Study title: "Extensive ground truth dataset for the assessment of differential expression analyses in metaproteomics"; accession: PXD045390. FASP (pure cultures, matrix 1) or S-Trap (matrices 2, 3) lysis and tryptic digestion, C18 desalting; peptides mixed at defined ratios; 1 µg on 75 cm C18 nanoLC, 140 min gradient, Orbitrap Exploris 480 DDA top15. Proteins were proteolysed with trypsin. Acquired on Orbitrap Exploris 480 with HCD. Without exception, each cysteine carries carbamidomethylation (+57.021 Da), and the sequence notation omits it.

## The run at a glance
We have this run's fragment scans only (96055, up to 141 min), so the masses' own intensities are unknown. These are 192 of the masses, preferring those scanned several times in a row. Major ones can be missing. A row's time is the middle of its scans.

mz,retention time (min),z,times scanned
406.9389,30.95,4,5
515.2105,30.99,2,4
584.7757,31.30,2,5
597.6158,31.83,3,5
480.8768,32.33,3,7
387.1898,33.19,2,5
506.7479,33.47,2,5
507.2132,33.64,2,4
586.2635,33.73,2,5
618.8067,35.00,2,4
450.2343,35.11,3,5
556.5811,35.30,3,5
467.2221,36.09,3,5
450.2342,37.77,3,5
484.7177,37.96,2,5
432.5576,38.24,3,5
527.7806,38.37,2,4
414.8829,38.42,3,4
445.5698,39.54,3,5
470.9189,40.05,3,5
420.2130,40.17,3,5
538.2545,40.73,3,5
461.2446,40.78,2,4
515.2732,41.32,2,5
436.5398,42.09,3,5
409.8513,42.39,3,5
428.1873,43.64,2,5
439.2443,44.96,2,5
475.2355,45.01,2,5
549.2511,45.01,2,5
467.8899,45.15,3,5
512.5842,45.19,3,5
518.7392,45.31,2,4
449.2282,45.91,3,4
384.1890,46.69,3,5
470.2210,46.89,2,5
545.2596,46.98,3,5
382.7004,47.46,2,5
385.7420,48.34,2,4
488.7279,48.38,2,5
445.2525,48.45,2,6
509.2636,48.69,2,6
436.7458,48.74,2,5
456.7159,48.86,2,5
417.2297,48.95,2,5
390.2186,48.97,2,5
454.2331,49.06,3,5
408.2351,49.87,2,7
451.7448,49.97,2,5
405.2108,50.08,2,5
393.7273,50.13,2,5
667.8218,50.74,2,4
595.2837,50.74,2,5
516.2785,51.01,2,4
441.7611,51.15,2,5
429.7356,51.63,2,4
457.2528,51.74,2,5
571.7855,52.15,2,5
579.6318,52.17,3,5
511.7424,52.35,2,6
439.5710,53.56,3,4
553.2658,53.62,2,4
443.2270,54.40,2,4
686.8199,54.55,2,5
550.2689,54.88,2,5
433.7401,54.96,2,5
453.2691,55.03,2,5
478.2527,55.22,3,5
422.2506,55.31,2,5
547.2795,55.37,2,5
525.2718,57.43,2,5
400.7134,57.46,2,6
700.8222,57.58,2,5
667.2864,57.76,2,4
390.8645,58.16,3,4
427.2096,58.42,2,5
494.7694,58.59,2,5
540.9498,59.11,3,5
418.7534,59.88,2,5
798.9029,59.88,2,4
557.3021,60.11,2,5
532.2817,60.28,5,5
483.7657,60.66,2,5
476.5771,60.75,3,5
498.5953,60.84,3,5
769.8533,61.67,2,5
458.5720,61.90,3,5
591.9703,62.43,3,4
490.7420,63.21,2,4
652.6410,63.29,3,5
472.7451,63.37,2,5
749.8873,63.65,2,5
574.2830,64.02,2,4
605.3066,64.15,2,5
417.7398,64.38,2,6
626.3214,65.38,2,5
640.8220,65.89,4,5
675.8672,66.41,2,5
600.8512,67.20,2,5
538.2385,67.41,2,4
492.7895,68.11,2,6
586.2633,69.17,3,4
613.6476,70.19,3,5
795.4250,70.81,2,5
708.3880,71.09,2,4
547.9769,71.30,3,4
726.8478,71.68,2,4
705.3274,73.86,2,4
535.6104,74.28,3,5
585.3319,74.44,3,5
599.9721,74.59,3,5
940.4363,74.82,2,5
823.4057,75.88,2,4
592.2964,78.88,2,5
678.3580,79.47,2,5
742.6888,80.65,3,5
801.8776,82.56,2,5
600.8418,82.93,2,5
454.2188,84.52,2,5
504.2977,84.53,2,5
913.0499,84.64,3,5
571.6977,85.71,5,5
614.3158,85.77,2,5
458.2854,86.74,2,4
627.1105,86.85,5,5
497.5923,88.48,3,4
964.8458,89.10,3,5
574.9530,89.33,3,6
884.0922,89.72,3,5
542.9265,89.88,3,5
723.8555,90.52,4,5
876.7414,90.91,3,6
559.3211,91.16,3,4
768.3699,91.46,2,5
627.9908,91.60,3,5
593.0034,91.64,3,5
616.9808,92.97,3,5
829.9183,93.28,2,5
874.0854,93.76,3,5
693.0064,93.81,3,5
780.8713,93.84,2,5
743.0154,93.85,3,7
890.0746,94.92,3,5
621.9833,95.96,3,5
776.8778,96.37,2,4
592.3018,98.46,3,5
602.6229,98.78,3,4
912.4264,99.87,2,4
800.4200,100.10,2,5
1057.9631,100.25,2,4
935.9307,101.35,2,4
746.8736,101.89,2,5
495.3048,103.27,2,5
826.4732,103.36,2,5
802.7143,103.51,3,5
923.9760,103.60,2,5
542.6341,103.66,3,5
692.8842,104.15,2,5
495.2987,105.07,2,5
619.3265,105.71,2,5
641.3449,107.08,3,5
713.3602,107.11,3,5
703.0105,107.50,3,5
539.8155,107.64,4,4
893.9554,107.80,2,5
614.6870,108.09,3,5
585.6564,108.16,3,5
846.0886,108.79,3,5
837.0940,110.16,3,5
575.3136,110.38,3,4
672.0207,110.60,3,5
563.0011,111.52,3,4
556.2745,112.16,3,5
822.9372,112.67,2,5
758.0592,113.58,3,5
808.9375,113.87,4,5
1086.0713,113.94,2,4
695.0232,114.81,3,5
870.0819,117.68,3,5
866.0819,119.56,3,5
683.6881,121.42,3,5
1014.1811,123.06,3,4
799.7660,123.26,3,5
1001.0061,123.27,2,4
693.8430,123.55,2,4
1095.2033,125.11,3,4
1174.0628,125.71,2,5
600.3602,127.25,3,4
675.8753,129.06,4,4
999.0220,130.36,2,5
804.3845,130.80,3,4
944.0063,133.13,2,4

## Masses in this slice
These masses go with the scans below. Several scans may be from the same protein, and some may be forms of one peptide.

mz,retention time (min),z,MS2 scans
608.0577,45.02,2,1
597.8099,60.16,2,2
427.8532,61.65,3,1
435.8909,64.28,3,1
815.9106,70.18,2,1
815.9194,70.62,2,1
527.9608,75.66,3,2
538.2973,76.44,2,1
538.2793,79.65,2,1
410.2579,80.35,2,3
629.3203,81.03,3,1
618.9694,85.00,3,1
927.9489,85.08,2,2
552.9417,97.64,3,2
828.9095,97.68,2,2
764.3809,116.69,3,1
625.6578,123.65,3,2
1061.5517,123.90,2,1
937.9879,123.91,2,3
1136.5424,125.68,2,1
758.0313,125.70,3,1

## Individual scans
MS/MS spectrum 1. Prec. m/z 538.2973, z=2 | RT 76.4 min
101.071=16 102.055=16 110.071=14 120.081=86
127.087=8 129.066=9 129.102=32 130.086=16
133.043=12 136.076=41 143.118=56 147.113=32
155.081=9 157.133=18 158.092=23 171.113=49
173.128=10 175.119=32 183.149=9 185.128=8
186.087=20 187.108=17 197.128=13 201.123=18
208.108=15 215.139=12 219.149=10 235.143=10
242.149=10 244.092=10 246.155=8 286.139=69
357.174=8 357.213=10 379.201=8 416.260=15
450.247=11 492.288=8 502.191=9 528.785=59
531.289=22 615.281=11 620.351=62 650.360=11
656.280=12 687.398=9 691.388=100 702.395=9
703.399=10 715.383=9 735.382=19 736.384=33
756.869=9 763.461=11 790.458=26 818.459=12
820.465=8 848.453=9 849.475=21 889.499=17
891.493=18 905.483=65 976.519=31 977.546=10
Peptide call: VADVAGIQFR
Probability: 99%
From: tRNA uridine 5-carboxymethylaminomethyl modification enzyme MnmG (mnmG, Q1MA19, Rhizobium johnstonii)
Fragment matches: 691.388 -> y6, 120.081 -> Imm-F, 286.139 -> b3, 905.483 -> y8, 620.351 -> y5, 143.118 -> a2, 171.113 -> b2, 175.119 -> y1, 976.519 -> y9, 790.458 -> y7, 158.092 -> y1-NH3, 101.071 -> Imm-Q, 450.247 -> y3, 242.149 -> internal IQ, 129.066 -> internal AG, 357.174 -> internal ADVA

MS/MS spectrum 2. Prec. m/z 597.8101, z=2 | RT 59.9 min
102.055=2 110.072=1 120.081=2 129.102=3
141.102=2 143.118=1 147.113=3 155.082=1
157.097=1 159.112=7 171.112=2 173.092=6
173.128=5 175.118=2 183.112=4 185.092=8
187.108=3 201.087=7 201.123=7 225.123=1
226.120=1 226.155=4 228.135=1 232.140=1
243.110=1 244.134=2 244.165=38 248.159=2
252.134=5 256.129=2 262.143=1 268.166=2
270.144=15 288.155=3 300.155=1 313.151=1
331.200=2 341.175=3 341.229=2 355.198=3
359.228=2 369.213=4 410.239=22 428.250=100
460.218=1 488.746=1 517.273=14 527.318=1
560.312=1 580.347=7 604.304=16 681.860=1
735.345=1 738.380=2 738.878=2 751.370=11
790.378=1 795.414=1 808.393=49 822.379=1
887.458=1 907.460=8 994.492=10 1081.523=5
Peptide call: LSSVGFSPASSR
Probability: 99%
From: LPS-assembly lipoprotein (RL4733, Q1MA24, Rhizobium johnstonii)
Fragment matches: 808.393 -> y8, 604.304 -> y6, 270.144 -> b3-H2O, 517.273 -> y5, 751.370 -> y7, 994.492 -> y10, 907.460 -> y9, 201.123 -> b2, 173.128 -> a2, 1081.523 -> y11, 369.213 -> b4-H2O, 183.112 -> b2-H2O, 288.155 -> b3, 256.129 -> internal SPA, 175.118 -> y1, 120.081 -> Imm-F, 488.746 -> y10-H2O^2+, 790.378 -> y8-H2O

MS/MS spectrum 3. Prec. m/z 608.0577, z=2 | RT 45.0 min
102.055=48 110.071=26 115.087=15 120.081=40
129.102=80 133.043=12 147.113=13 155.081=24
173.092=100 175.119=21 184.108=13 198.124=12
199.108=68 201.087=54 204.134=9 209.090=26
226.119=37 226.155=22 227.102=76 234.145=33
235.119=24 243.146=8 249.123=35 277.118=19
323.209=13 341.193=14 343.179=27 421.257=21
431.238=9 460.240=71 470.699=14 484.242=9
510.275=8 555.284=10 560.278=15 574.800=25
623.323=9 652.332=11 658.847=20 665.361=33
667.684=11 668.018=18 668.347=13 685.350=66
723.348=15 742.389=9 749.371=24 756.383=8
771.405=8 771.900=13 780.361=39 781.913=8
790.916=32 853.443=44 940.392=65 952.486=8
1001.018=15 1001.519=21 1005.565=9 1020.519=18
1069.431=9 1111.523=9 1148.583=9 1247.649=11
Peptide call: unidentified
Several fragments fit a peptide of similar m/z: FECGYEQGAR, 2+, precursor 608.76. Ions: 175.119 -> y1, 277.118 -> b2, 431.238 -> y4, 560.278 -> y5, 780.361 -> y7, 940.392 -> y8, 1069.431 -> y9

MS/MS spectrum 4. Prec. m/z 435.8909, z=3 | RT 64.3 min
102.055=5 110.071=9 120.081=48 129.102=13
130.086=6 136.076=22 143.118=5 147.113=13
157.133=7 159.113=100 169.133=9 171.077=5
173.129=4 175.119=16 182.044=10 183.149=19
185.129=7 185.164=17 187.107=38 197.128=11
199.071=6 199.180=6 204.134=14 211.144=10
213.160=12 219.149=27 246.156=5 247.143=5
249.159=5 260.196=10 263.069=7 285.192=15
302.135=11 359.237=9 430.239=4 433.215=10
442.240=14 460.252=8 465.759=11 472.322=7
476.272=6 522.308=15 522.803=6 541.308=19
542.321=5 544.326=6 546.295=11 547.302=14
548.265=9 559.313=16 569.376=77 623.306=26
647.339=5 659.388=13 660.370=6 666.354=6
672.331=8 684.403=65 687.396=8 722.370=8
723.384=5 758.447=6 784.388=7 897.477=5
Peptide call: DM(ox)LAVSDNLRR
Probability: 40%
From: Protein GrpE (grpE, Q1MMC9, Rhizobium johnstonii), if the peptide is right
Fragment matches: 175.119 -> y1, 465.759 -> y8^2+, 263.069 -> b2, 199.071 -> b2-CH4SO, 430.239 -> y7^2+
Likely also present: SVDPLLAR, 2+, precursor 435.76. Ions: 187.107 -> b2, 246.156 -> y2, 302.135 -> b3, 359.237 -> y3, 472.322 -> y4, 569.376 -> y5, 684.403 -> y6

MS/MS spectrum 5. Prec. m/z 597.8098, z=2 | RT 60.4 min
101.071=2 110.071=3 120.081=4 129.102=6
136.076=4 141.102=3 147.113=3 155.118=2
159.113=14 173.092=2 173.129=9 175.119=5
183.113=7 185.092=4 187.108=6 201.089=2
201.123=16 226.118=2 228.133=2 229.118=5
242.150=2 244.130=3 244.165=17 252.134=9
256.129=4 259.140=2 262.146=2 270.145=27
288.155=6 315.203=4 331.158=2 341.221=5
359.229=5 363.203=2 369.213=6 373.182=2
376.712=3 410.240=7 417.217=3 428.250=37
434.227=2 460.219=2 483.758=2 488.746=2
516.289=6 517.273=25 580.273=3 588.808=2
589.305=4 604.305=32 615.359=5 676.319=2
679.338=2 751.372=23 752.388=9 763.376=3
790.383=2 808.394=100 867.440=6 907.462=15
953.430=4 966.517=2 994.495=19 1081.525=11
The same precursor as scan 2 and at about the same time. The peaks in common include that scan's y1, y5, y6, y7, y8, y9, y10 and y11.
Peptide call: LSSVGFSPASSR
Probability: 99%
From: LPS-assembly lipoprotein (RL4733, Q1MA24, Rhizobium johnstonii)
Fragment matches: 808.394 -> y8, 604.305 -> y6, 270.145 -> b3-H2O, 517.273 -> y5, 751.372 -> y7, 994.495 -> y10, 201.123 -> b2, 907.462 -> y9, 159.113 -> internal SV-CO, 1081.525 -> y11, 173.129 -> a2, 183.113 -> b2-H2O, 187.108 -> internal SV, 369.213 -> b4-H2O, 288.155 -> b3, 175.119 -> y1, 256.129 -> internal SPA, 120.081 -> Imm-F, 185.092 -> internal SP, 244.130 -> internal SVG, 226.118 -> internal SVG-H2O, 488.746 -> y10-H2O^2+, 588.808 -> precursor-H2O^2+, 331.158 -> internal SSVG, 790.383 -> y8-H2O

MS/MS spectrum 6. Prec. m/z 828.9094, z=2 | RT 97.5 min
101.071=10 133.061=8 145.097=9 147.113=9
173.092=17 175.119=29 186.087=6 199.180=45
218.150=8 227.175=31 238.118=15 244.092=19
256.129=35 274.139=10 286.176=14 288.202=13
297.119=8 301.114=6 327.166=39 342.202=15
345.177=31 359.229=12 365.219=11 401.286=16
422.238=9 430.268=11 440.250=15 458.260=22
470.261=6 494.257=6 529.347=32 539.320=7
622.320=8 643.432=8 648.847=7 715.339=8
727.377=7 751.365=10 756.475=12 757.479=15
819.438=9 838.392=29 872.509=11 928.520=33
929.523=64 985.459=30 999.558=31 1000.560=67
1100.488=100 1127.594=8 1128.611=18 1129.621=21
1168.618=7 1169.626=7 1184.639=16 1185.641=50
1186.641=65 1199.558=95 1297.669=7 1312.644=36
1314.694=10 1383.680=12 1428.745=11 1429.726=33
Peptide call: ATTALVDFSEQEFAK
Probability: 99%
From: LPS-assembly lipoprotein (RL4733, Q1MA24, Rhizobium johnstonii)
Fragment matches: 1100.488 -> y9, 1199.558 -> y10, 327.166 -> b4-H2O, 1312.644 -> y11, 256.129 -> b3-H2O, 345.177 -> b4, 985.459 -> y8, 838.392 -> y7, 458.260 -> b5, 173.092 -> b2, 440.250 -> b5-H2O, 286.176 -> internal TAL, 1383.680 -> y12, 365.219 -> y3, 430.268 -> a5, 101.071 -> Imm-Q, 274.139 -> b3, 751.365 -> y6, 147.113 -> y1, 145.097 -> a2, 622.320 -> y5, 218.150 -> y2, 539.320 -> b6-H2O, 494.257 -> y4
Likely also present: LLDQGQAGDNIGALIR, 2+, precursor 827.45. Ions: 175.119 -> y1, 227.175 -> b2, 288.202 -> y2, 342.202 -> b3, 401.286 -> y3, 470.261 -> b4, 529.347 -> y5, 756.475 -> y7, 928.520 -> y9, 999.558 -> y10, 1184.639 -> y12

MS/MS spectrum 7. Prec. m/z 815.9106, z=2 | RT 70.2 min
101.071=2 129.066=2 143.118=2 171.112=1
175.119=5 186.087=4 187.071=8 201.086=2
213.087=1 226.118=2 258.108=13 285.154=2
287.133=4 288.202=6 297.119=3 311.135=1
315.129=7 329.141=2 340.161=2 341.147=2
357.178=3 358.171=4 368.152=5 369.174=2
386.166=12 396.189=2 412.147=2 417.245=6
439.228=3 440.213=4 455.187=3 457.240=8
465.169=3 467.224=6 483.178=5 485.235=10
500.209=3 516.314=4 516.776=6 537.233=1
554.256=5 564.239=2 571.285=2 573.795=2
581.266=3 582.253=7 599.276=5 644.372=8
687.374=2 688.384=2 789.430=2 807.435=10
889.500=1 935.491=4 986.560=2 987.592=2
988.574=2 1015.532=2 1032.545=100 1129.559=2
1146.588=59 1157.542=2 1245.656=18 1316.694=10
Peptide call: GAGEAVNPQYQVEIR
Probability: 99%
From: LPS-assembly lipoprotein (RL4733, Q1MA24, Rhizobium johnstonii)
Fragment matches: 1032.545 -> y8, 1146.588 -> y9, 1245.656 -> y10, 258.108 -> internal AGE, 386.166 -> b5, 807.435 -> y6, 485.235 -> b6, 1316.694 -> y11, 457.240 -> a6, 644.372 -> y5, 187.071 -> internal GE, 582.253 -> b7-NH3, 315.129 -> b4, 417.245 -> y3, 467.224 -> b6-H2O, 516.776 -> y8^2+, 288.202 -> y2, 175.119 -> y1, 599.276 -> b7, 368.152 -> b5-H2O, 186.087 -> b3, 516.314 -> y4, 935.491 -> y7, 358.171 -> a5, 287.133 -> a4, 297.119 -> b4-H2O, 581.266 -> b7-H2O, 439.228 -> internal VNPQ, 357.178 -> internal QVE, 129.066 -> b2, 340.161 -> internal NPQ, 285.154 -> internal AVN, 201.086 -> internal EA, 1129.559 -> y9-NH3, 143.118 -> internal AV-CO, 571.285 -> a7, 101.071 -> a2, 573.795 -> y9^2+, 226.118 -> internal PQ, 789.430 -> y6-H2O, 171.112 -> internal AV

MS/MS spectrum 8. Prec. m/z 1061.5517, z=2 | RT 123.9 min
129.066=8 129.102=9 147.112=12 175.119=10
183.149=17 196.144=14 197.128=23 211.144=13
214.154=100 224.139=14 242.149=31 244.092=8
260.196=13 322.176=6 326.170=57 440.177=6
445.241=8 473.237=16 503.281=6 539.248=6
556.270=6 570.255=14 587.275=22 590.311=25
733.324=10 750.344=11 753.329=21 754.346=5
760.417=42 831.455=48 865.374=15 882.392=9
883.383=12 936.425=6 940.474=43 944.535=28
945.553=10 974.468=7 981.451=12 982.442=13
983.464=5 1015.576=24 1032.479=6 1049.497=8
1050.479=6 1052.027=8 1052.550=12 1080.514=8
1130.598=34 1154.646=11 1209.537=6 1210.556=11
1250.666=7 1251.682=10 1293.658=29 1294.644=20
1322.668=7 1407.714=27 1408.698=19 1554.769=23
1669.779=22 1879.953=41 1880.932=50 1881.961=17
Peptide call: QIPLDFNYDALAGLSNELK picked at isotope +1
Probability: 99%
From: tRNA uridine 5-carboxymethylaminomethyl modification enzyme MnmG (mnmG, Q1MA19, Rhizobium johnstonii)
Fragment matches: 214.154 -> a2, 326.170 -> internal PLD, 831.455 -> y8, 940.474 -> y17^2+, 760.417 -> y7, 1879.953 -> y17, 1130.598 -> y11, 242.149 -> b2, 1293.658 -> y12, 944.535 -> y9, 1407.714 -> y13, 590.311 -> y5, 1015.576 -> y10, 1554.769 -> y14, 1669.779 -> y15, 183.149 -> internal IP-CO, 473.237 -> internal PLDF, 224.139 -> b2-H2O, 211.144 -> internal IP, 260.196 -> y2, 147.112 -> y1, 750.344 -> internal PLDFNY, 129.102 -> y1-H2O, 129.066 -> internal AG, 1052.027 -> precursor-H2O^2+, 244.092 -> internal NE, 974.468 -> b8-NH3, 503.281 -> y4, 322.176 -> b3-NH3

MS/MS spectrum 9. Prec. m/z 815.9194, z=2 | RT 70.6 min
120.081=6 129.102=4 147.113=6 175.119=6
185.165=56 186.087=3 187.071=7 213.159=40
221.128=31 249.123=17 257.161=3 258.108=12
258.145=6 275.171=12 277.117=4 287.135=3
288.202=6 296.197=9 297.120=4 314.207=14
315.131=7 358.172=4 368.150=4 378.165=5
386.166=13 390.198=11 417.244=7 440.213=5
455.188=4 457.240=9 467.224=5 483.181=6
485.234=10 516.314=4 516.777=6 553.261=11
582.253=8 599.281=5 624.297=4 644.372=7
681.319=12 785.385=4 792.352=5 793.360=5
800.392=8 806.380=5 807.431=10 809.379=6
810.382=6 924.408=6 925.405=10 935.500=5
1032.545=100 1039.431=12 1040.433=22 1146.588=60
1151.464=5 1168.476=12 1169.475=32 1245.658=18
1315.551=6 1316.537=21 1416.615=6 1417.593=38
Same precursor as scan 7 and at about the same time. Shared peaks include scan 7's y4, y5, y6, y7, y8, y8^2+, y9 and y10.
Peptide call: GAGEAVNPQYQVEIR
Probability: 90%
From: LPS-assembly lipoprotein (RL4733, Q1MA24, Rhizobium johnstonii)
Fragment matches: 1032.545 -> y8, 1146.588 -> y9, 1245.658 -> y10, 386.166 -> b5, 258.108 -> internal AGE, 485.234 -> b6, 807.431 -> y6, 457.240 -> a6, 582.253 -> b7-NH3, 315.131 -> b4, 644.372 -> y5, 417.244 -> y3, 175.119 -> y1, 288.202 -> y2, 516.777 -> y8^2+, 599.281 -> b7, 935.500 -> y7, 806.380 -> b9-H2O, 467.224 -> b6-H2O, 358.172 -> a5, 516.314 -> y4, 297.120 -> b4-H2O, 287.135 -> a4, 186.087 -> b3
Likely also present: LVTFEDDQGAYDQK, 2+, precursor 814.87. Ions: 147.113 -> y1, 213.159 -> b2, 275.171 -> y2, 314.207 -> b3, 390.198 -> y3, 553.261 -> y4, 624.297 -> y5, 681.319 -> y6, 809.379 -> y7, 924.408 -> y8, 1039.431 -> y9, 1168.476 -> y10

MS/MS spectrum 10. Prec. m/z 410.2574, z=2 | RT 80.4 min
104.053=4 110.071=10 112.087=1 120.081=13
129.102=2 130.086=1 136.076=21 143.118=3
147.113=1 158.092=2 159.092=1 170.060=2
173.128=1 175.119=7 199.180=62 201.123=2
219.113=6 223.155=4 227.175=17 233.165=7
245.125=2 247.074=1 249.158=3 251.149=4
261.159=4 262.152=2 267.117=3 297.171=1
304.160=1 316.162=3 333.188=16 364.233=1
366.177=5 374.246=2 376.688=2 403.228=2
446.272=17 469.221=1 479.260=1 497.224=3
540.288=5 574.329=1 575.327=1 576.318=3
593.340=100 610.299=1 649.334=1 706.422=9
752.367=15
Peptide call: LIFLASR
Probability: 98%
From: LPS-assembly lipoprotein (RL4733, Q1MA24, Rhizobium johnstonii)
Fragment matches: 593.340 -> y5, 199.180 -> a2, 227.175 -> b2, 446.272 -> y4, 333.188 -> y3, 120.081 -> Imm-F, 706.422 -> y6, 175.119 -> y1, 233.165 -> internal IF-CO, 261.159 -> internal IF, 316.162 -> y3-NH3, 576.318 -> y5-NH3, 374.246 -> b3, 262.152 -> y2, 245.125 -> y2-NH3, 158.092 -> y1-NH3, 575.327 -> y5-H2O, 112.087 -> Imm-R-NH3, 297.171 -> y5^2+

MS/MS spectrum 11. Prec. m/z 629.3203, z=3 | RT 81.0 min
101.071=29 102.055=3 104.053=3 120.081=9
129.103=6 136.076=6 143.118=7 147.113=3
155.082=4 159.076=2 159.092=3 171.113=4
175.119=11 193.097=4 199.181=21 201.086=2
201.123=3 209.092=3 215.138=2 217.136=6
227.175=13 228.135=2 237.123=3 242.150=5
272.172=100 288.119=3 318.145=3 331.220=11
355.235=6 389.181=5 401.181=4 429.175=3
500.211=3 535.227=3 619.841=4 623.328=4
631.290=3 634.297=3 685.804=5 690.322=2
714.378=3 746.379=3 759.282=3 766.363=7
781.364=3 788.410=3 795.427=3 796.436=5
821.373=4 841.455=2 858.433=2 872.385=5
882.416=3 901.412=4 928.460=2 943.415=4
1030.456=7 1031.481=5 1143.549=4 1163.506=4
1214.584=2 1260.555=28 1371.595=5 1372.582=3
Peptide call: ILQPGYAIEYDHVDPR
Probability: 65%
Runners-up: IIQPGYAIEYDHVDPR 35%
The I/L forms fit the peaks equally well.
From: tRNA uridine 5-carboxymethylaminomethyl modification enzyme MnmG (mnmG, Q1MA19, Rhizobium johnstonii)
Fragment matches (best match): 272.172 -> y2, 101.071 -> Imm-Q, 199.181 -> a2, 227.175 -> b2, 175.119 -> y1, 766.363 -> y13^2+, 1030.456 -> y8, 355.235 -> b3, 136.076 -> Imm-Y, 389.181 -> internal PGYA, 242.150 -> internal LQ, 623.328 -> y5, 901.412 -> y7, 155.082 -> internal PG, 1143.549 -> y9, 318.145 -> internal PGY, 102.055 -> Imm-E, 1214.584 -> y10

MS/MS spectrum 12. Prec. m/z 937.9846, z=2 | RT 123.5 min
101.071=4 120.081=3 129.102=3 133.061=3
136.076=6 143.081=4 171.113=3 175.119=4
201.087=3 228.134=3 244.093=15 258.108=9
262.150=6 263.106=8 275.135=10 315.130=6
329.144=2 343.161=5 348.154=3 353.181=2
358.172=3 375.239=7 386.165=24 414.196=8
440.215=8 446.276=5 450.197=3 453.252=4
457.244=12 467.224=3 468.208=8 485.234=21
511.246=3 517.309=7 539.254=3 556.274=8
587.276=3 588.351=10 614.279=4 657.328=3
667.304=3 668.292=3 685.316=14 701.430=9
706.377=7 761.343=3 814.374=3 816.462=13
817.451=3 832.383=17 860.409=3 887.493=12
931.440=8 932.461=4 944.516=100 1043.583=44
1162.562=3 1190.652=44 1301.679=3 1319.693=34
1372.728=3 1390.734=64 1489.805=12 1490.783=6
Peptide call: AADQVAEFVGADIAAALSR
Probability: 99%
From: LPS-assembly lipoprotein (RL4733, Q1MA24, Rhizobium johnstonii)
Fragment matches: 944.516 -> y10, 1390.734 -> y14, 1043.583 -> y11, 1190.652 -> y12, 1319.693 -> y13, 386.165 -> b4, 485.234 -> b5, 832.383 -> b8, 244.093 -> internal DQ, 685.316 -> b7, 816.462 -> y8, 887.493 -> y9, 1489.805 -> y15, 588.351 -> y6, 701.430 -> y7, 258.108 -> b3, 556.274 -> b6, 414.196 -> internal ADQV, 468.208 -> b5-NH3, 517.309 -> y5, 375.239 -> y3, 315.130 -> internal ADQ, 262.150 -> y2, 446.276 -> y4, 343.161 -> internal DQV, 175.119 -> y1, 143.081 -> b2, 101.071 -> Imm-Q, 668.292 -> b7-NH3, 814.374 -> b8-H2O, 228.134 -> internal QV, 120.081 -> Imm-F, 348.154 -> internal AEF, 1301.679 -> y13-H2O, 467.224 -> b5-H2O, 667.304 -> b7-H2O, 171.113 -> internal VA, 201.087 -> internal AE, 1372.728 -> y14-H2O, 358.172 -> a4

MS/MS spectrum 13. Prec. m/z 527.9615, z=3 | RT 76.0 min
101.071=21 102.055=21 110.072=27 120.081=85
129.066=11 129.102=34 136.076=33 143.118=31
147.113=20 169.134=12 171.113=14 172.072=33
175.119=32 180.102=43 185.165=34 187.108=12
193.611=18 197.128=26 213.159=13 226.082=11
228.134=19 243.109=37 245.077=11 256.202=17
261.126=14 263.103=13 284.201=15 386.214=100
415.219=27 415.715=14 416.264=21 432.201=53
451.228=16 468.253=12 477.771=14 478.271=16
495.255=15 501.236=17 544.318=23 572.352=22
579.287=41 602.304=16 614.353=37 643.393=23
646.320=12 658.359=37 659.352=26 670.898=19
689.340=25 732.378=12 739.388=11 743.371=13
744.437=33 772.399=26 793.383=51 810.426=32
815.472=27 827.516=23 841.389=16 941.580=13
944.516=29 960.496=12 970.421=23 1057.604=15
Peptide call: GFVGHIAGAINGAAVAR picked at isotope +1
Probability: 75%
From: Maturation protein (RL0899, Q1MKV8, Rhizobium johnstonii), if the peptide is right
Fragment matches: 120.081 -> Imm-F, 658.359 -> y7, 175.119 -> y1, 810.426 -> b9, 110.072 -> Imm-H, 659.352 -> b15-H2O^2+, 544.318 -> y6, 416.264 -> y4, 739.388 -> b8

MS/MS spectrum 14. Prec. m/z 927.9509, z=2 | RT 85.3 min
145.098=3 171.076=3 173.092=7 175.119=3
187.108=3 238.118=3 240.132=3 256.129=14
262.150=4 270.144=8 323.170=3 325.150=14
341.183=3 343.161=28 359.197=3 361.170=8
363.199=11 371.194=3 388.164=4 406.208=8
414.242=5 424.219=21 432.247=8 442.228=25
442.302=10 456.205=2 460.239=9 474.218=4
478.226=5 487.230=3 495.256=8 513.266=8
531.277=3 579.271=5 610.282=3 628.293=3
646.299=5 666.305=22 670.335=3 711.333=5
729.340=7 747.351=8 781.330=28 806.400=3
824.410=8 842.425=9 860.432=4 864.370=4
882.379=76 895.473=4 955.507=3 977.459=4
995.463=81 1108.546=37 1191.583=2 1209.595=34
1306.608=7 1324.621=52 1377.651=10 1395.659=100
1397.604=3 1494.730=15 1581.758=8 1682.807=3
Peptide call: ATTSVADTLLTDSTDTSR
Probability: 99%
From: LPS-assembly lipoprotein (RL4733, Q1MA24, Rhizobium johnstonii)
Fragment matches: 1395.659 -> y13, 995.463 -> y9, 882.379 -> y8, 1324.621 -> y12, 1108.546 -> y10, 1209.595 -> y11, 781.330 -> y7, 343.161 -> b4-H2O, 442.228 -> b5-H2O, 666.305 -> y6, 1494.730 -> y14, 256.129 -> b3-H2O, 363.199 -> y3, 460.239 -> b5, 842.425 -> b9-H2O, 1581.758 -> y15, 513.266 -> b6-H2O, 361.170 -> b4, 747.351 -> b8, 432.247 -> a5, 173.092 -> b2, 729.340 -> b8-H2O, 1306.608 -> y12-H2O, 478.226 -> y4, 646.299 -> b7, 579.271 -> y5, 860.432 -> b9, 262.150 -> y2, 977.459 -> y9-H2O, 864.370 -> y8-H2O, 175.119 -> y1, 955.507 -> b10-H2O, 531.277 -> b6, 1682.807 -> y16, 145.098 -> a2, 187.108 -> internal SV, 628.293 -> b7-H2O, 1191.583 -> y11-H2O

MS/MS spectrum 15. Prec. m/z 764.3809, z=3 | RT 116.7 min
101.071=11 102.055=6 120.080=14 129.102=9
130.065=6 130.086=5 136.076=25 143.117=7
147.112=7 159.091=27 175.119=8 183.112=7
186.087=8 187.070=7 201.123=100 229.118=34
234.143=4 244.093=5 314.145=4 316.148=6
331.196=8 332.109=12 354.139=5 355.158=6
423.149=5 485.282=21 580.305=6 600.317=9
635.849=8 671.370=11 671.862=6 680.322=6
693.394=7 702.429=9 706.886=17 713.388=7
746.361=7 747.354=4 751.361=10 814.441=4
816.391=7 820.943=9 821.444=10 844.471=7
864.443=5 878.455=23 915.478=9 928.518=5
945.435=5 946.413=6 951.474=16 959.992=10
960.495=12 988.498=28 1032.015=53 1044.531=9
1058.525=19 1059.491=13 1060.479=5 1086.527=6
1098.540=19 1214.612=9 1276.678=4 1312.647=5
Peptide call: DLSGYDDLAAGREPEPLGFLR
Probability: 99%
From: Class I SAM-dependent methyltransferase (RL0876, Q1MKY1, Rhizobium johnstonii)
Fragment matches: 201.123 -> a2, 1032.015 -> y19^2+, 229.118 -> b2, 988.498 -> y18^2+, 136.076 -> Imm-Y, 878.455 -> y16^2+, 706.886 -> y13^2+, 951.474 -> y17-NH3^2+, 120.080 -> Imm-F, 960.495 -> y17^2+ isotope, 671.370 -> y12^2+, 821.444 -> y15^2+ isotope, 959.992 -> y17^2+, 820.943 -> y15^2+, 702.429 -> y6, 635.849 -> y11^2+, 175.119 -> y1, 102.055 -> Imm-E, 355.158 -> b4-H2O, 316.148 -> b3, 928.518 -> y8, 423.149 -> internal SGYD, 814.441 -> y7-NH3

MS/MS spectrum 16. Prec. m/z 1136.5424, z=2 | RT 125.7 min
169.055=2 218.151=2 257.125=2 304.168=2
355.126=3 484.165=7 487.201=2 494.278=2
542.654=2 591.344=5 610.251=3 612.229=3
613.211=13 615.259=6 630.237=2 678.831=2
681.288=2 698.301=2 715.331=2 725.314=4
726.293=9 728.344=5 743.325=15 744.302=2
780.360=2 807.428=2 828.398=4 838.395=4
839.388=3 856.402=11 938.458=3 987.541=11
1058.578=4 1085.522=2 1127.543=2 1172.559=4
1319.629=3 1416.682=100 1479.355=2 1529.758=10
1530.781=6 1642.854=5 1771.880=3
Peptide call: QGADEELIPFSFMTDTITTR
Probability: 99%
From: tRNA uridine 5-carboxymethylaminomethyl modification enzyme MnmG (mnmG, Q1MA19, Rhizobium johnstonii)
Fragment matches: 1416.682 -> y12, 743.325 -> b7, 613.211 -> b6-NH3, 856.402 -> b8, 1529.758 -> y13, 726.293 -> b7-NH3, 484.165 -> b5-NH3, 1642.854 -> y14, 591.344 -> y5, 838.395 -> b8-H2O, 1172.559 -> y10, 725.314 -> b7-H2O, 1771.880 -> y15, 1319.629 -> y11, 839.388 -> b8-NH3, 612.229 -> b6-H2O, 938.458 -> y8, 355.126 -> b4-NH3, 807.428 -> y7, 1127.543 -> precursor-H2O^2+, 257.125 -> b3, 630.237 -> b6, 487.201 -> internal DEEL, 1085.522 -> y9

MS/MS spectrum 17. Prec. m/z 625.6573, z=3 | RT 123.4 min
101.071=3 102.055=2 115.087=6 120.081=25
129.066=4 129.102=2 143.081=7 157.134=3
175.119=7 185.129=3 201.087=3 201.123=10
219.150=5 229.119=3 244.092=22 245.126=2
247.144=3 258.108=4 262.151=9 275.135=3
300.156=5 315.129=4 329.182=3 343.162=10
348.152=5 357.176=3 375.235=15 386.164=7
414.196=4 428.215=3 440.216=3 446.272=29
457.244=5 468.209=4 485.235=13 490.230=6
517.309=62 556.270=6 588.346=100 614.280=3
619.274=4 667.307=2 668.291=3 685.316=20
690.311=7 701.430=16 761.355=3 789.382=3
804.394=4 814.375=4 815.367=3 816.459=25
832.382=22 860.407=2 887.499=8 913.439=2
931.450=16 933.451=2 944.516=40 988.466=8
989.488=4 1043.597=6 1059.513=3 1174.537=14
Same neutral mass as scan 12, at another charge and at about the same time. Recurring here: scan 12's y3, y4, y5, y6, y7, y8, y9 and y10.
Peptide call: AADQVAEFVGADIAAALSR
Probability: 99%
From: LPS-assembly lipoprotein (RL4733, Q1MA24, Rhizobium johnstonii)
Fragment matches: 588.346 -> y6, 517.309 -> y5, 944.516 -> y10, 446.272 -> y4, 120.081 -> Imm-F, 816.459 -> y8, 832.382 -> b8, 244.092 -> internal DQ, 685.316 -> b7, 701.430 -> y7, 931.450 -> b9, 375.235 -> y3, 1174.537 -> b12, 485.235 -> b5, 343.162 -> internal DQV, 201.123 -> internal LS, 262.151 -> y2, 988.466 -> b10, 887.499 -> y9, 143.081 -> b2, 386.164 -> b4, 175.119 -> y1, 556.270 -> b6, 115.087 -> a2, 457.244 -> a5, 219.150 -> internal FV-CO, 300.156 -> internal VAE, 814.375 -> b8-H2O, 468.209 -> b5-NH3, 258.108 -> b3, 414.196 -> internal ADQV, 129.066 -> internal GA, 315.129 -> internal ADQ, 804.394 -> a8, 101.071 -> Imm-Q, 1059.513 -> b11, 357.176 -> internal GADI, 201.087 -> internal AE, 157.134 -> internal IA-CO, 185.129 -> internal IA, 428.215 -> internal QVAE, 247.144 -> internal FV, 668.291 -> b7-NH3, 229.119 -> internal DI, 667.307 -> b7-H2O, 102.055 -> Imm-E, 245.126 -> y2-NH3, 913.439 -> b9-H2O

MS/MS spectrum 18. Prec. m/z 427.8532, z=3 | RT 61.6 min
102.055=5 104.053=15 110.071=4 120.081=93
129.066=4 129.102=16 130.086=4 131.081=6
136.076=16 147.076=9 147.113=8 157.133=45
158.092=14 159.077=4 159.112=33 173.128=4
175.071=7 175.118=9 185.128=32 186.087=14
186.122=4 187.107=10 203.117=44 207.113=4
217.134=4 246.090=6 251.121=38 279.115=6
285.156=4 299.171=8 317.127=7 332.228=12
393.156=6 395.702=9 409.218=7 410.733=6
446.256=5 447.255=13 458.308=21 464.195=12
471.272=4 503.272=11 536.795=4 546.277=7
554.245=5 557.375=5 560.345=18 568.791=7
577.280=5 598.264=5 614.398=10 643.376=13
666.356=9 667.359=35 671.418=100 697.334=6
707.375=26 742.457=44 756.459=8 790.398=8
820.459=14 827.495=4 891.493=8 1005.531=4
Peptide call: SSDSDPFHFSR
Probability: 99%
From: tRNA uridine 5-carboxymethylaminomethyl modification enzyme MnmG (mnmG, Q1MA19, Rhizobium johnstonii)
Fragment matches: 120.081 -> Imm-F, 158.092 -> y1-NH3, 147.076 -> a2, 175.118 -> y1, 395.702 -> y6^2+, 790.398 -> y6, 175.071 -> b2, 409.218 -> y3, 546.277 -> y4, 554.245 -> y9^2+, 110.071 -> Imm-H
Likely also present: FMNAIM(ox)LDGKK, 3+, precursor 428.55. Ions: 147.113 -> y1, 279.115 -> b2, 332.228 -> y3, 393.156 -> b3, 447.255 -> y4, 464.195 -> b4, 577.280 -> b5, 707.375 -> y6, 820.459 -> y7, 891.493 -> y8, 1005.531 -> y9

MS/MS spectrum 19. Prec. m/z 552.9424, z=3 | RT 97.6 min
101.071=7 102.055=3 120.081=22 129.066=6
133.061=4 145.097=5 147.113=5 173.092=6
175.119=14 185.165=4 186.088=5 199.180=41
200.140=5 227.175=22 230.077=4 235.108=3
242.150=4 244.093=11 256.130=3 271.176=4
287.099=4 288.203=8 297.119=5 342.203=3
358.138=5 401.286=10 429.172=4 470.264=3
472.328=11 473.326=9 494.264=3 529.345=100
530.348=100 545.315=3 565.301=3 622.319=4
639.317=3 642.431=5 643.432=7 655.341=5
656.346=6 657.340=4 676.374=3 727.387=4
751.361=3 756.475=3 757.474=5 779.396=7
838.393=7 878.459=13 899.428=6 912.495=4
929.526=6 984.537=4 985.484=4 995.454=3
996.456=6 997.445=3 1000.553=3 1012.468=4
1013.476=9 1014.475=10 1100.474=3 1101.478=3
Same neutral mass as scan 6, at another charge and at about the same time. The peaks in common include that scan's b2, y1, y4, y5, y6 and y7.
Peptide call: ATTALVDFSEQEFAK
Probability: 90%
From: LPS-assembly lipoprotein (RL4733, Q1MA24, Rhizobium johnstonii)
Fragment matches: 120.081 -> Imm-F, 101.071 -> Imm-Q, 838.393 -> y7, 173.092 -> b2, 200.140 -> y2-H2O, 145.097 -> a2, 147.113 -> y1, 622.319 -> y5, 751.361 -> y6, 256.130 -> b3-H2O, 102.055 -> Imm-E, 494.264 -> y4
Likely also present: LLDQGQAGDNIGALIR, 3+, precursor 551.97. Ions: 175.119 -> y1, 227.175 -> b2, 288.203 -> y2, 342.203 -> b3, 401.286 -> y3, 470.264 -> b4, 529.345 -> y5, 642.431 -> y6, 655.341 -> b6, 756.475 -> y7, 1012.468 -> b10

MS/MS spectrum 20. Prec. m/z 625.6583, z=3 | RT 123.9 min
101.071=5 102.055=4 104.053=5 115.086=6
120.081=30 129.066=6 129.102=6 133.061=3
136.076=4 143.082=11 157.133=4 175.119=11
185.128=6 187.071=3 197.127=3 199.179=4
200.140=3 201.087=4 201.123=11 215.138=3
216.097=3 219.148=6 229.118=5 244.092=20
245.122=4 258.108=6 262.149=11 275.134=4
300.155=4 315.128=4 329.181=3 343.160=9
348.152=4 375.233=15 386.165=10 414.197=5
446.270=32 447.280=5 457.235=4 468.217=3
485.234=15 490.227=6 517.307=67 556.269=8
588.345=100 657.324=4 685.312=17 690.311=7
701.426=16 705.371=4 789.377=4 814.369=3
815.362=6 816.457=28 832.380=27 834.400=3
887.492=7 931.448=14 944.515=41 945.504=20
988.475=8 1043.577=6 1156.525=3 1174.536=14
Same neutral mass as scan 12, at another charge and at about the same time. The peaks in common include that scan's y4, y5, y6, y7, y8, y9, y10 and y11.
Peptide call: AADQVAEFVGADIAAALSR
Probability: 99%
From: LPS-assembly lipoprotein (RL4733, Q1MA24, Rhizobium johnstonii)
Fragment matches: 588.345 -> y6, 517.307 -> y5, 944.515 -> y10, 446.270 -> y4, 120.081 -> Imm-F, 816.457 -> y8, 832.380 -> b8, 244.092 -> internal DQ, 685.312 -> b7, 701.426 -> y7, 485.234 -> b5, 375.233 -> y3, 1174.536 -> b12, 931.448 -> b9, 175.119 -> y1, 262.149 -> y2, 201.123 -> internal LS, 143.082 -> b2, 386.165 -> b4, 343.160 -> internal DQV, 988.475 -> b10, 556.269 -> b6, 887.492 -> y9, 129.066 -> internal GA, 258.108 -> b3, 115.086 -> a2, 815.362 -> b8-NH3, 1043.577 -> y11, 185.128 -> internal IA, 229.118 -> internal DI, 101.071 -> Imm-Q, 414.197 -> internal ADQV, 315.128 -> internal ADQ, 300.155 -> internal VAE, 102.055 -> Imm-E, 457.235 -> a5, 201.087 -> internal AE, 157.133 -> internal IA-CO, 245.122 -> y2-NH3, 348.152 -> internal AEF, 814.369 -> b8-H2O, 1156.525 -> b12-H2O, 216.097 -> internal DQ-CO, 187.071 -> internal AD

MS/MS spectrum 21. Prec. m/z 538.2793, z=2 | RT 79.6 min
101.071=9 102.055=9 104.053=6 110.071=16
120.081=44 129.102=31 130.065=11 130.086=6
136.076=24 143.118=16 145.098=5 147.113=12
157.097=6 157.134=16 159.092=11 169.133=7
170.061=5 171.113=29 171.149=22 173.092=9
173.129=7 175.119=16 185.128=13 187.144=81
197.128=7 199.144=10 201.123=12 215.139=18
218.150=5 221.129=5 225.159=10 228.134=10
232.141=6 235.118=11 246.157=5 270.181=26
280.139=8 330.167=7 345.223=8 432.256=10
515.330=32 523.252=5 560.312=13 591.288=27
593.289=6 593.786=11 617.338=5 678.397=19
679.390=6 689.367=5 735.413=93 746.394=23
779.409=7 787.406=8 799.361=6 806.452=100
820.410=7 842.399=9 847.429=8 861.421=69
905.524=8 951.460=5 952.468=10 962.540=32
Peptide call: TIDWQSIGR
Probability: 99%
From: tRNA uridine 5-carboxymethylaminomethyl modification enzyme MnmG (mnmG, Q1MA19, Rhizobium johnstonii)
Fragment matches: 187.144 -> a2, 861.421 -> y7, 746.394 -> y6, 215.139 -> b2, 175.119 -> y1, 560.312 -> y5, 159.092 -> Imm-W, 432.256 -> y4, 101.071 -> Imm-Q, 345.223 -> y3, 330.167 -> b3, 197.128 -> b2-H2O, 232.141 -> y2
Likely also present: LGVAGYGLVAR, 2+, precursor 538.32. Ions: 171.113 -> b2, 246.157 -> y2, 270.181 -> b3, 515.330 -> y5, 678.397 -> y6, 735.413 -> y7, 806.452 -> y8, 905.524 -> y9, 962.540 -> y10

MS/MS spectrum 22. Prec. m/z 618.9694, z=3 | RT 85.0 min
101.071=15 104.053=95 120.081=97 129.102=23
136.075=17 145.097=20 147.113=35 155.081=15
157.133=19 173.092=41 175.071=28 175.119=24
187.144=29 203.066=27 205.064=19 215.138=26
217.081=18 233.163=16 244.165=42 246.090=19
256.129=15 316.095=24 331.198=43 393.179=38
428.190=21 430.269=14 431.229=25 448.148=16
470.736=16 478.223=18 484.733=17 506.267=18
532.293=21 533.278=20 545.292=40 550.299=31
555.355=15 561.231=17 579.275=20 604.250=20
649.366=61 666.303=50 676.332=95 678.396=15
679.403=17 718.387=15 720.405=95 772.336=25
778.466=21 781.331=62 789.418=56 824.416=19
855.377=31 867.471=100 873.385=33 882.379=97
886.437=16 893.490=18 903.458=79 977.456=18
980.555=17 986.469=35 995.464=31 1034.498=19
Same neutral mass as scan 14, in a different charge state and at about the same time. The peaks in common include scan 14's b2, y1, y4, y5, y6, y7, y8 and y9.
Peptide call: ATTSVADTLLTDSTDTSR
Probability: 90%
From: LPS-assembly lipoprotein (RL4733, Q1MA24, Rhizobium johnstonii)
Fragment matches: 882.379 -> y8, 781.331 -> y7, 666.303 -> y6, 173.092 -> b2, 995.464 -> y9, 175.119 -> y1, 579.275 -> y5, 145.097 -> a2, 478.223 -> y4, 977.456 -> y9-H2O, 155.081 -> b2-H2O, 256.129 -> b3-H2O
Likely also present: DSMNLMDVSPK, 2+, precursor 618.78. Ions: 147.113 -> y1, 203.066 -> b2, 244.165 -> y2, 331.198 -> y3, 448.148 -> b4, 545.292 -> y5, 561.231 -> b5, 676.332 -> y6, 789.418 -> y7, 903.458 -> y8, 1034.498 -> y9

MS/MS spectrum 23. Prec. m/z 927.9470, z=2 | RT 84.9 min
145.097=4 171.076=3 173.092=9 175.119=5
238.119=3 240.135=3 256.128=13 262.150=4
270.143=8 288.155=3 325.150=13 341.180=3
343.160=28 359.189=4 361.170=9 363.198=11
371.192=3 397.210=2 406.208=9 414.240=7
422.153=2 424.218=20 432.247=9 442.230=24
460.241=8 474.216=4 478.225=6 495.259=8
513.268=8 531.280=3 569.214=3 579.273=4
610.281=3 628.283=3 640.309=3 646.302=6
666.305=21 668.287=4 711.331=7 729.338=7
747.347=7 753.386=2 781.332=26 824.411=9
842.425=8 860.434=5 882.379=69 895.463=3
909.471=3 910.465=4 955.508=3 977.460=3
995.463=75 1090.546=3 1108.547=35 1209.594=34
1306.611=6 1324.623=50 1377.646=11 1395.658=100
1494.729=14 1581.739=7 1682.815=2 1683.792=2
Same neutral mass as scan 22, in a different charge state and at about the same time. Recurring here: scan 22's b2, y1, y4, y5, y6, y7, y8 and y9.
Peptide call: ATTSVADTLLTDSTDTSR
Probability: 99%
From: LPS-assembly lipoprotein (RL4733, Q1MA24, Rhizobium johnstonii)
Fragment matches: 1395.658 -> y13, 995.463 -> y9, 882.379 -> y8, 1324.623 -> y12, 1108.547 -> y10, 1209.594 -> y11, 343.160 -> b4-H2O, 781.332 -> y7, 442.230 -> b5-H2O, 666.305 -> y6, 1494.729 -> y14, 256.128 -> b3-H2O, 1377.646 -> y13-H2O, 363.198 -> y3, 361.170 -> b4, 173.092 -> b2, 432.247 -> a5, 460.241 -> b5, 842.425 -> b9-H2O, 513.268 -> b6-H2O, 270.143 -> internal TSV-H2O, 729.338 -> b8-H2O, 747.347 -> b8, 1306.611 -> y12-H2O, 478.225 -> y4, 646.302 -> b7, 175.119 -> y1, 860.434 -> b9, 145.097 -> a2, 579.273 -> y5, 262.150 -> y2, 359.189 -> internal TSVA, 977.460 -> y9-H2O, 531.280 -> b6, 955.508 -> b10-H2O, 1090.546 -> y10-H2O, 288.155 -> internal TSV, 1682.815 -> y16

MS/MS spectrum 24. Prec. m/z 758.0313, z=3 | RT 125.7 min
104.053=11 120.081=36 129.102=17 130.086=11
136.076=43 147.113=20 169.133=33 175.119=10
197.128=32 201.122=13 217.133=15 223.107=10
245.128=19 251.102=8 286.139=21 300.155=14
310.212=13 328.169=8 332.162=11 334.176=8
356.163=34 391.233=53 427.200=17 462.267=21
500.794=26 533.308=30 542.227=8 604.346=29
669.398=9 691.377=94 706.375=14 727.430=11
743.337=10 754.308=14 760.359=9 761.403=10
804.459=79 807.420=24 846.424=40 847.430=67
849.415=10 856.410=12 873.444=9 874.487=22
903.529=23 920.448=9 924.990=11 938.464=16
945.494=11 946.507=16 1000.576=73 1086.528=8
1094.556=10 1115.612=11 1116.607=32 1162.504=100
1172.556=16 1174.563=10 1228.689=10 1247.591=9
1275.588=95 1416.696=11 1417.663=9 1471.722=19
The same neutral mass as scan 16, in a different charge state and at about the same time. The peaks in common include that scan's b8, y7, y8, y10 and y12.
Peptide call: QGADEELIPFSFMTDTITTR
Probability: 90%
From: tRNA uridine 5-carboxymethylaminomethyl modification enzyme MnmG (mnmG, Q1MA19, Rhizobium johnstonii)
Fragment matches: 120.081 -> Imm-F, 807.420 -> y7, 938.464 -> y8, 1172.556 -> y10, 706.375 -> y6, 856.410 -> b8, 1416.696 -> y12, 104.053 -> Imm-M, 175.119 -> y1, 920.448 -> y8-H2O

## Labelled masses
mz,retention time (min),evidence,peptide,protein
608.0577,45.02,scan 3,unknown,-
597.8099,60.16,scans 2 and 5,LSSVGFSPASSR,LPS-assembly lipoprotein (Q1MA24)
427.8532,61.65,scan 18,SSDSDPFHFSR,mnmG
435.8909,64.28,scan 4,DM(ox)LAVSDNLRR (only a guess),"grpE, if the peptide is right"
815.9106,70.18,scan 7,GAGEAVNPQYQVEIR,LPS-assembly lipoprotein (Q1MA24)
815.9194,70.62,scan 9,GAGEAVNPQYQVEIR,LPS-assembly lipoprotein (Q1MA24)
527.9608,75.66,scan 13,GFVGHIAGAINGAAVAR picked at isotope +1 (uncertain),"Maturation protein (Q1MKV8), if the peptide is right"
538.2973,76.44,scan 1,VADVAGIQFR,mnmG
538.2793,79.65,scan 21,TIDWQSIGR,mnmG
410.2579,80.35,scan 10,LIFLASR,LPS-assembly lipoprotein (Q1MA24)
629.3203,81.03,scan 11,ILQPGYAIEYDHVDPR (I or L uncertain),mnmG
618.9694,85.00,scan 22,ATTSVADTLLTDSTDTSR,LPS-assembly lipoprotein (Q1MA24)
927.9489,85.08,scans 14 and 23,ATTSVADTLLTDSTDTSR,LPS-assembly lipoprotein (Q1MA24)
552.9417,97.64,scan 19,ATTALVDFSEQEFAK,LPS-assembly lipoprotein (Q1MA24)
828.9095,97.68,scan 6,ATTALVDFSEQEFAK,LPS-assembly lipoprotein (Q1MA24)
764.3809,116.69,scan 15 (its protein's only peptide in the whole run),DLSGYDDLAAGREPEPLGFLR,Class I SAM-dependent methyltransferase (Q1MKY1) (rests on one peptide)
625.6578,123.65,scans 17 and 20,AADQVAEFVGADIAAALSR,LPS-assembly lipoprotein (Q1MA24)
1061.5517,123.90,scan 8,QIPLDFNYDALAGLSNELK picked at isotope +1,mnmG
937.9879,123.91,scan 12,AADQVAEFVGADIAAALSR,LPS-assembly lipoprotein (Q1MA24)
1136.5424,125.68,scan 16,QGADEELIPFSFMTDTITTR,mnmG
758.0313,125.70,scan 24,QGADEELIPFSFMTDTITTR,mnmG

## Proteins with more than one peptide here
- Scans 1, 8, 11, 16, 18, 21 and 24: 6 peptides of tRNA uridine 5-carboxymethylaminomethyl modification enzyme MnmG (mnmG, Q1MA19, Rhizobium johnstonii). These scans cover residues 72-81, 208-236, 334-349, 393-403 and 564-582 of its 625 residues.
- Scans 2, 5, 6, 7, 9, 10, 12, 14, 17, 19, 20, 22 and 23: 6 peptides of LPS-assembly lipoprotein (RL4733, Q1MA24, Rhizobium johnstonii). These scans cover residues 28-39, 48-87, 114-128 and 139-157 of its 157 residues.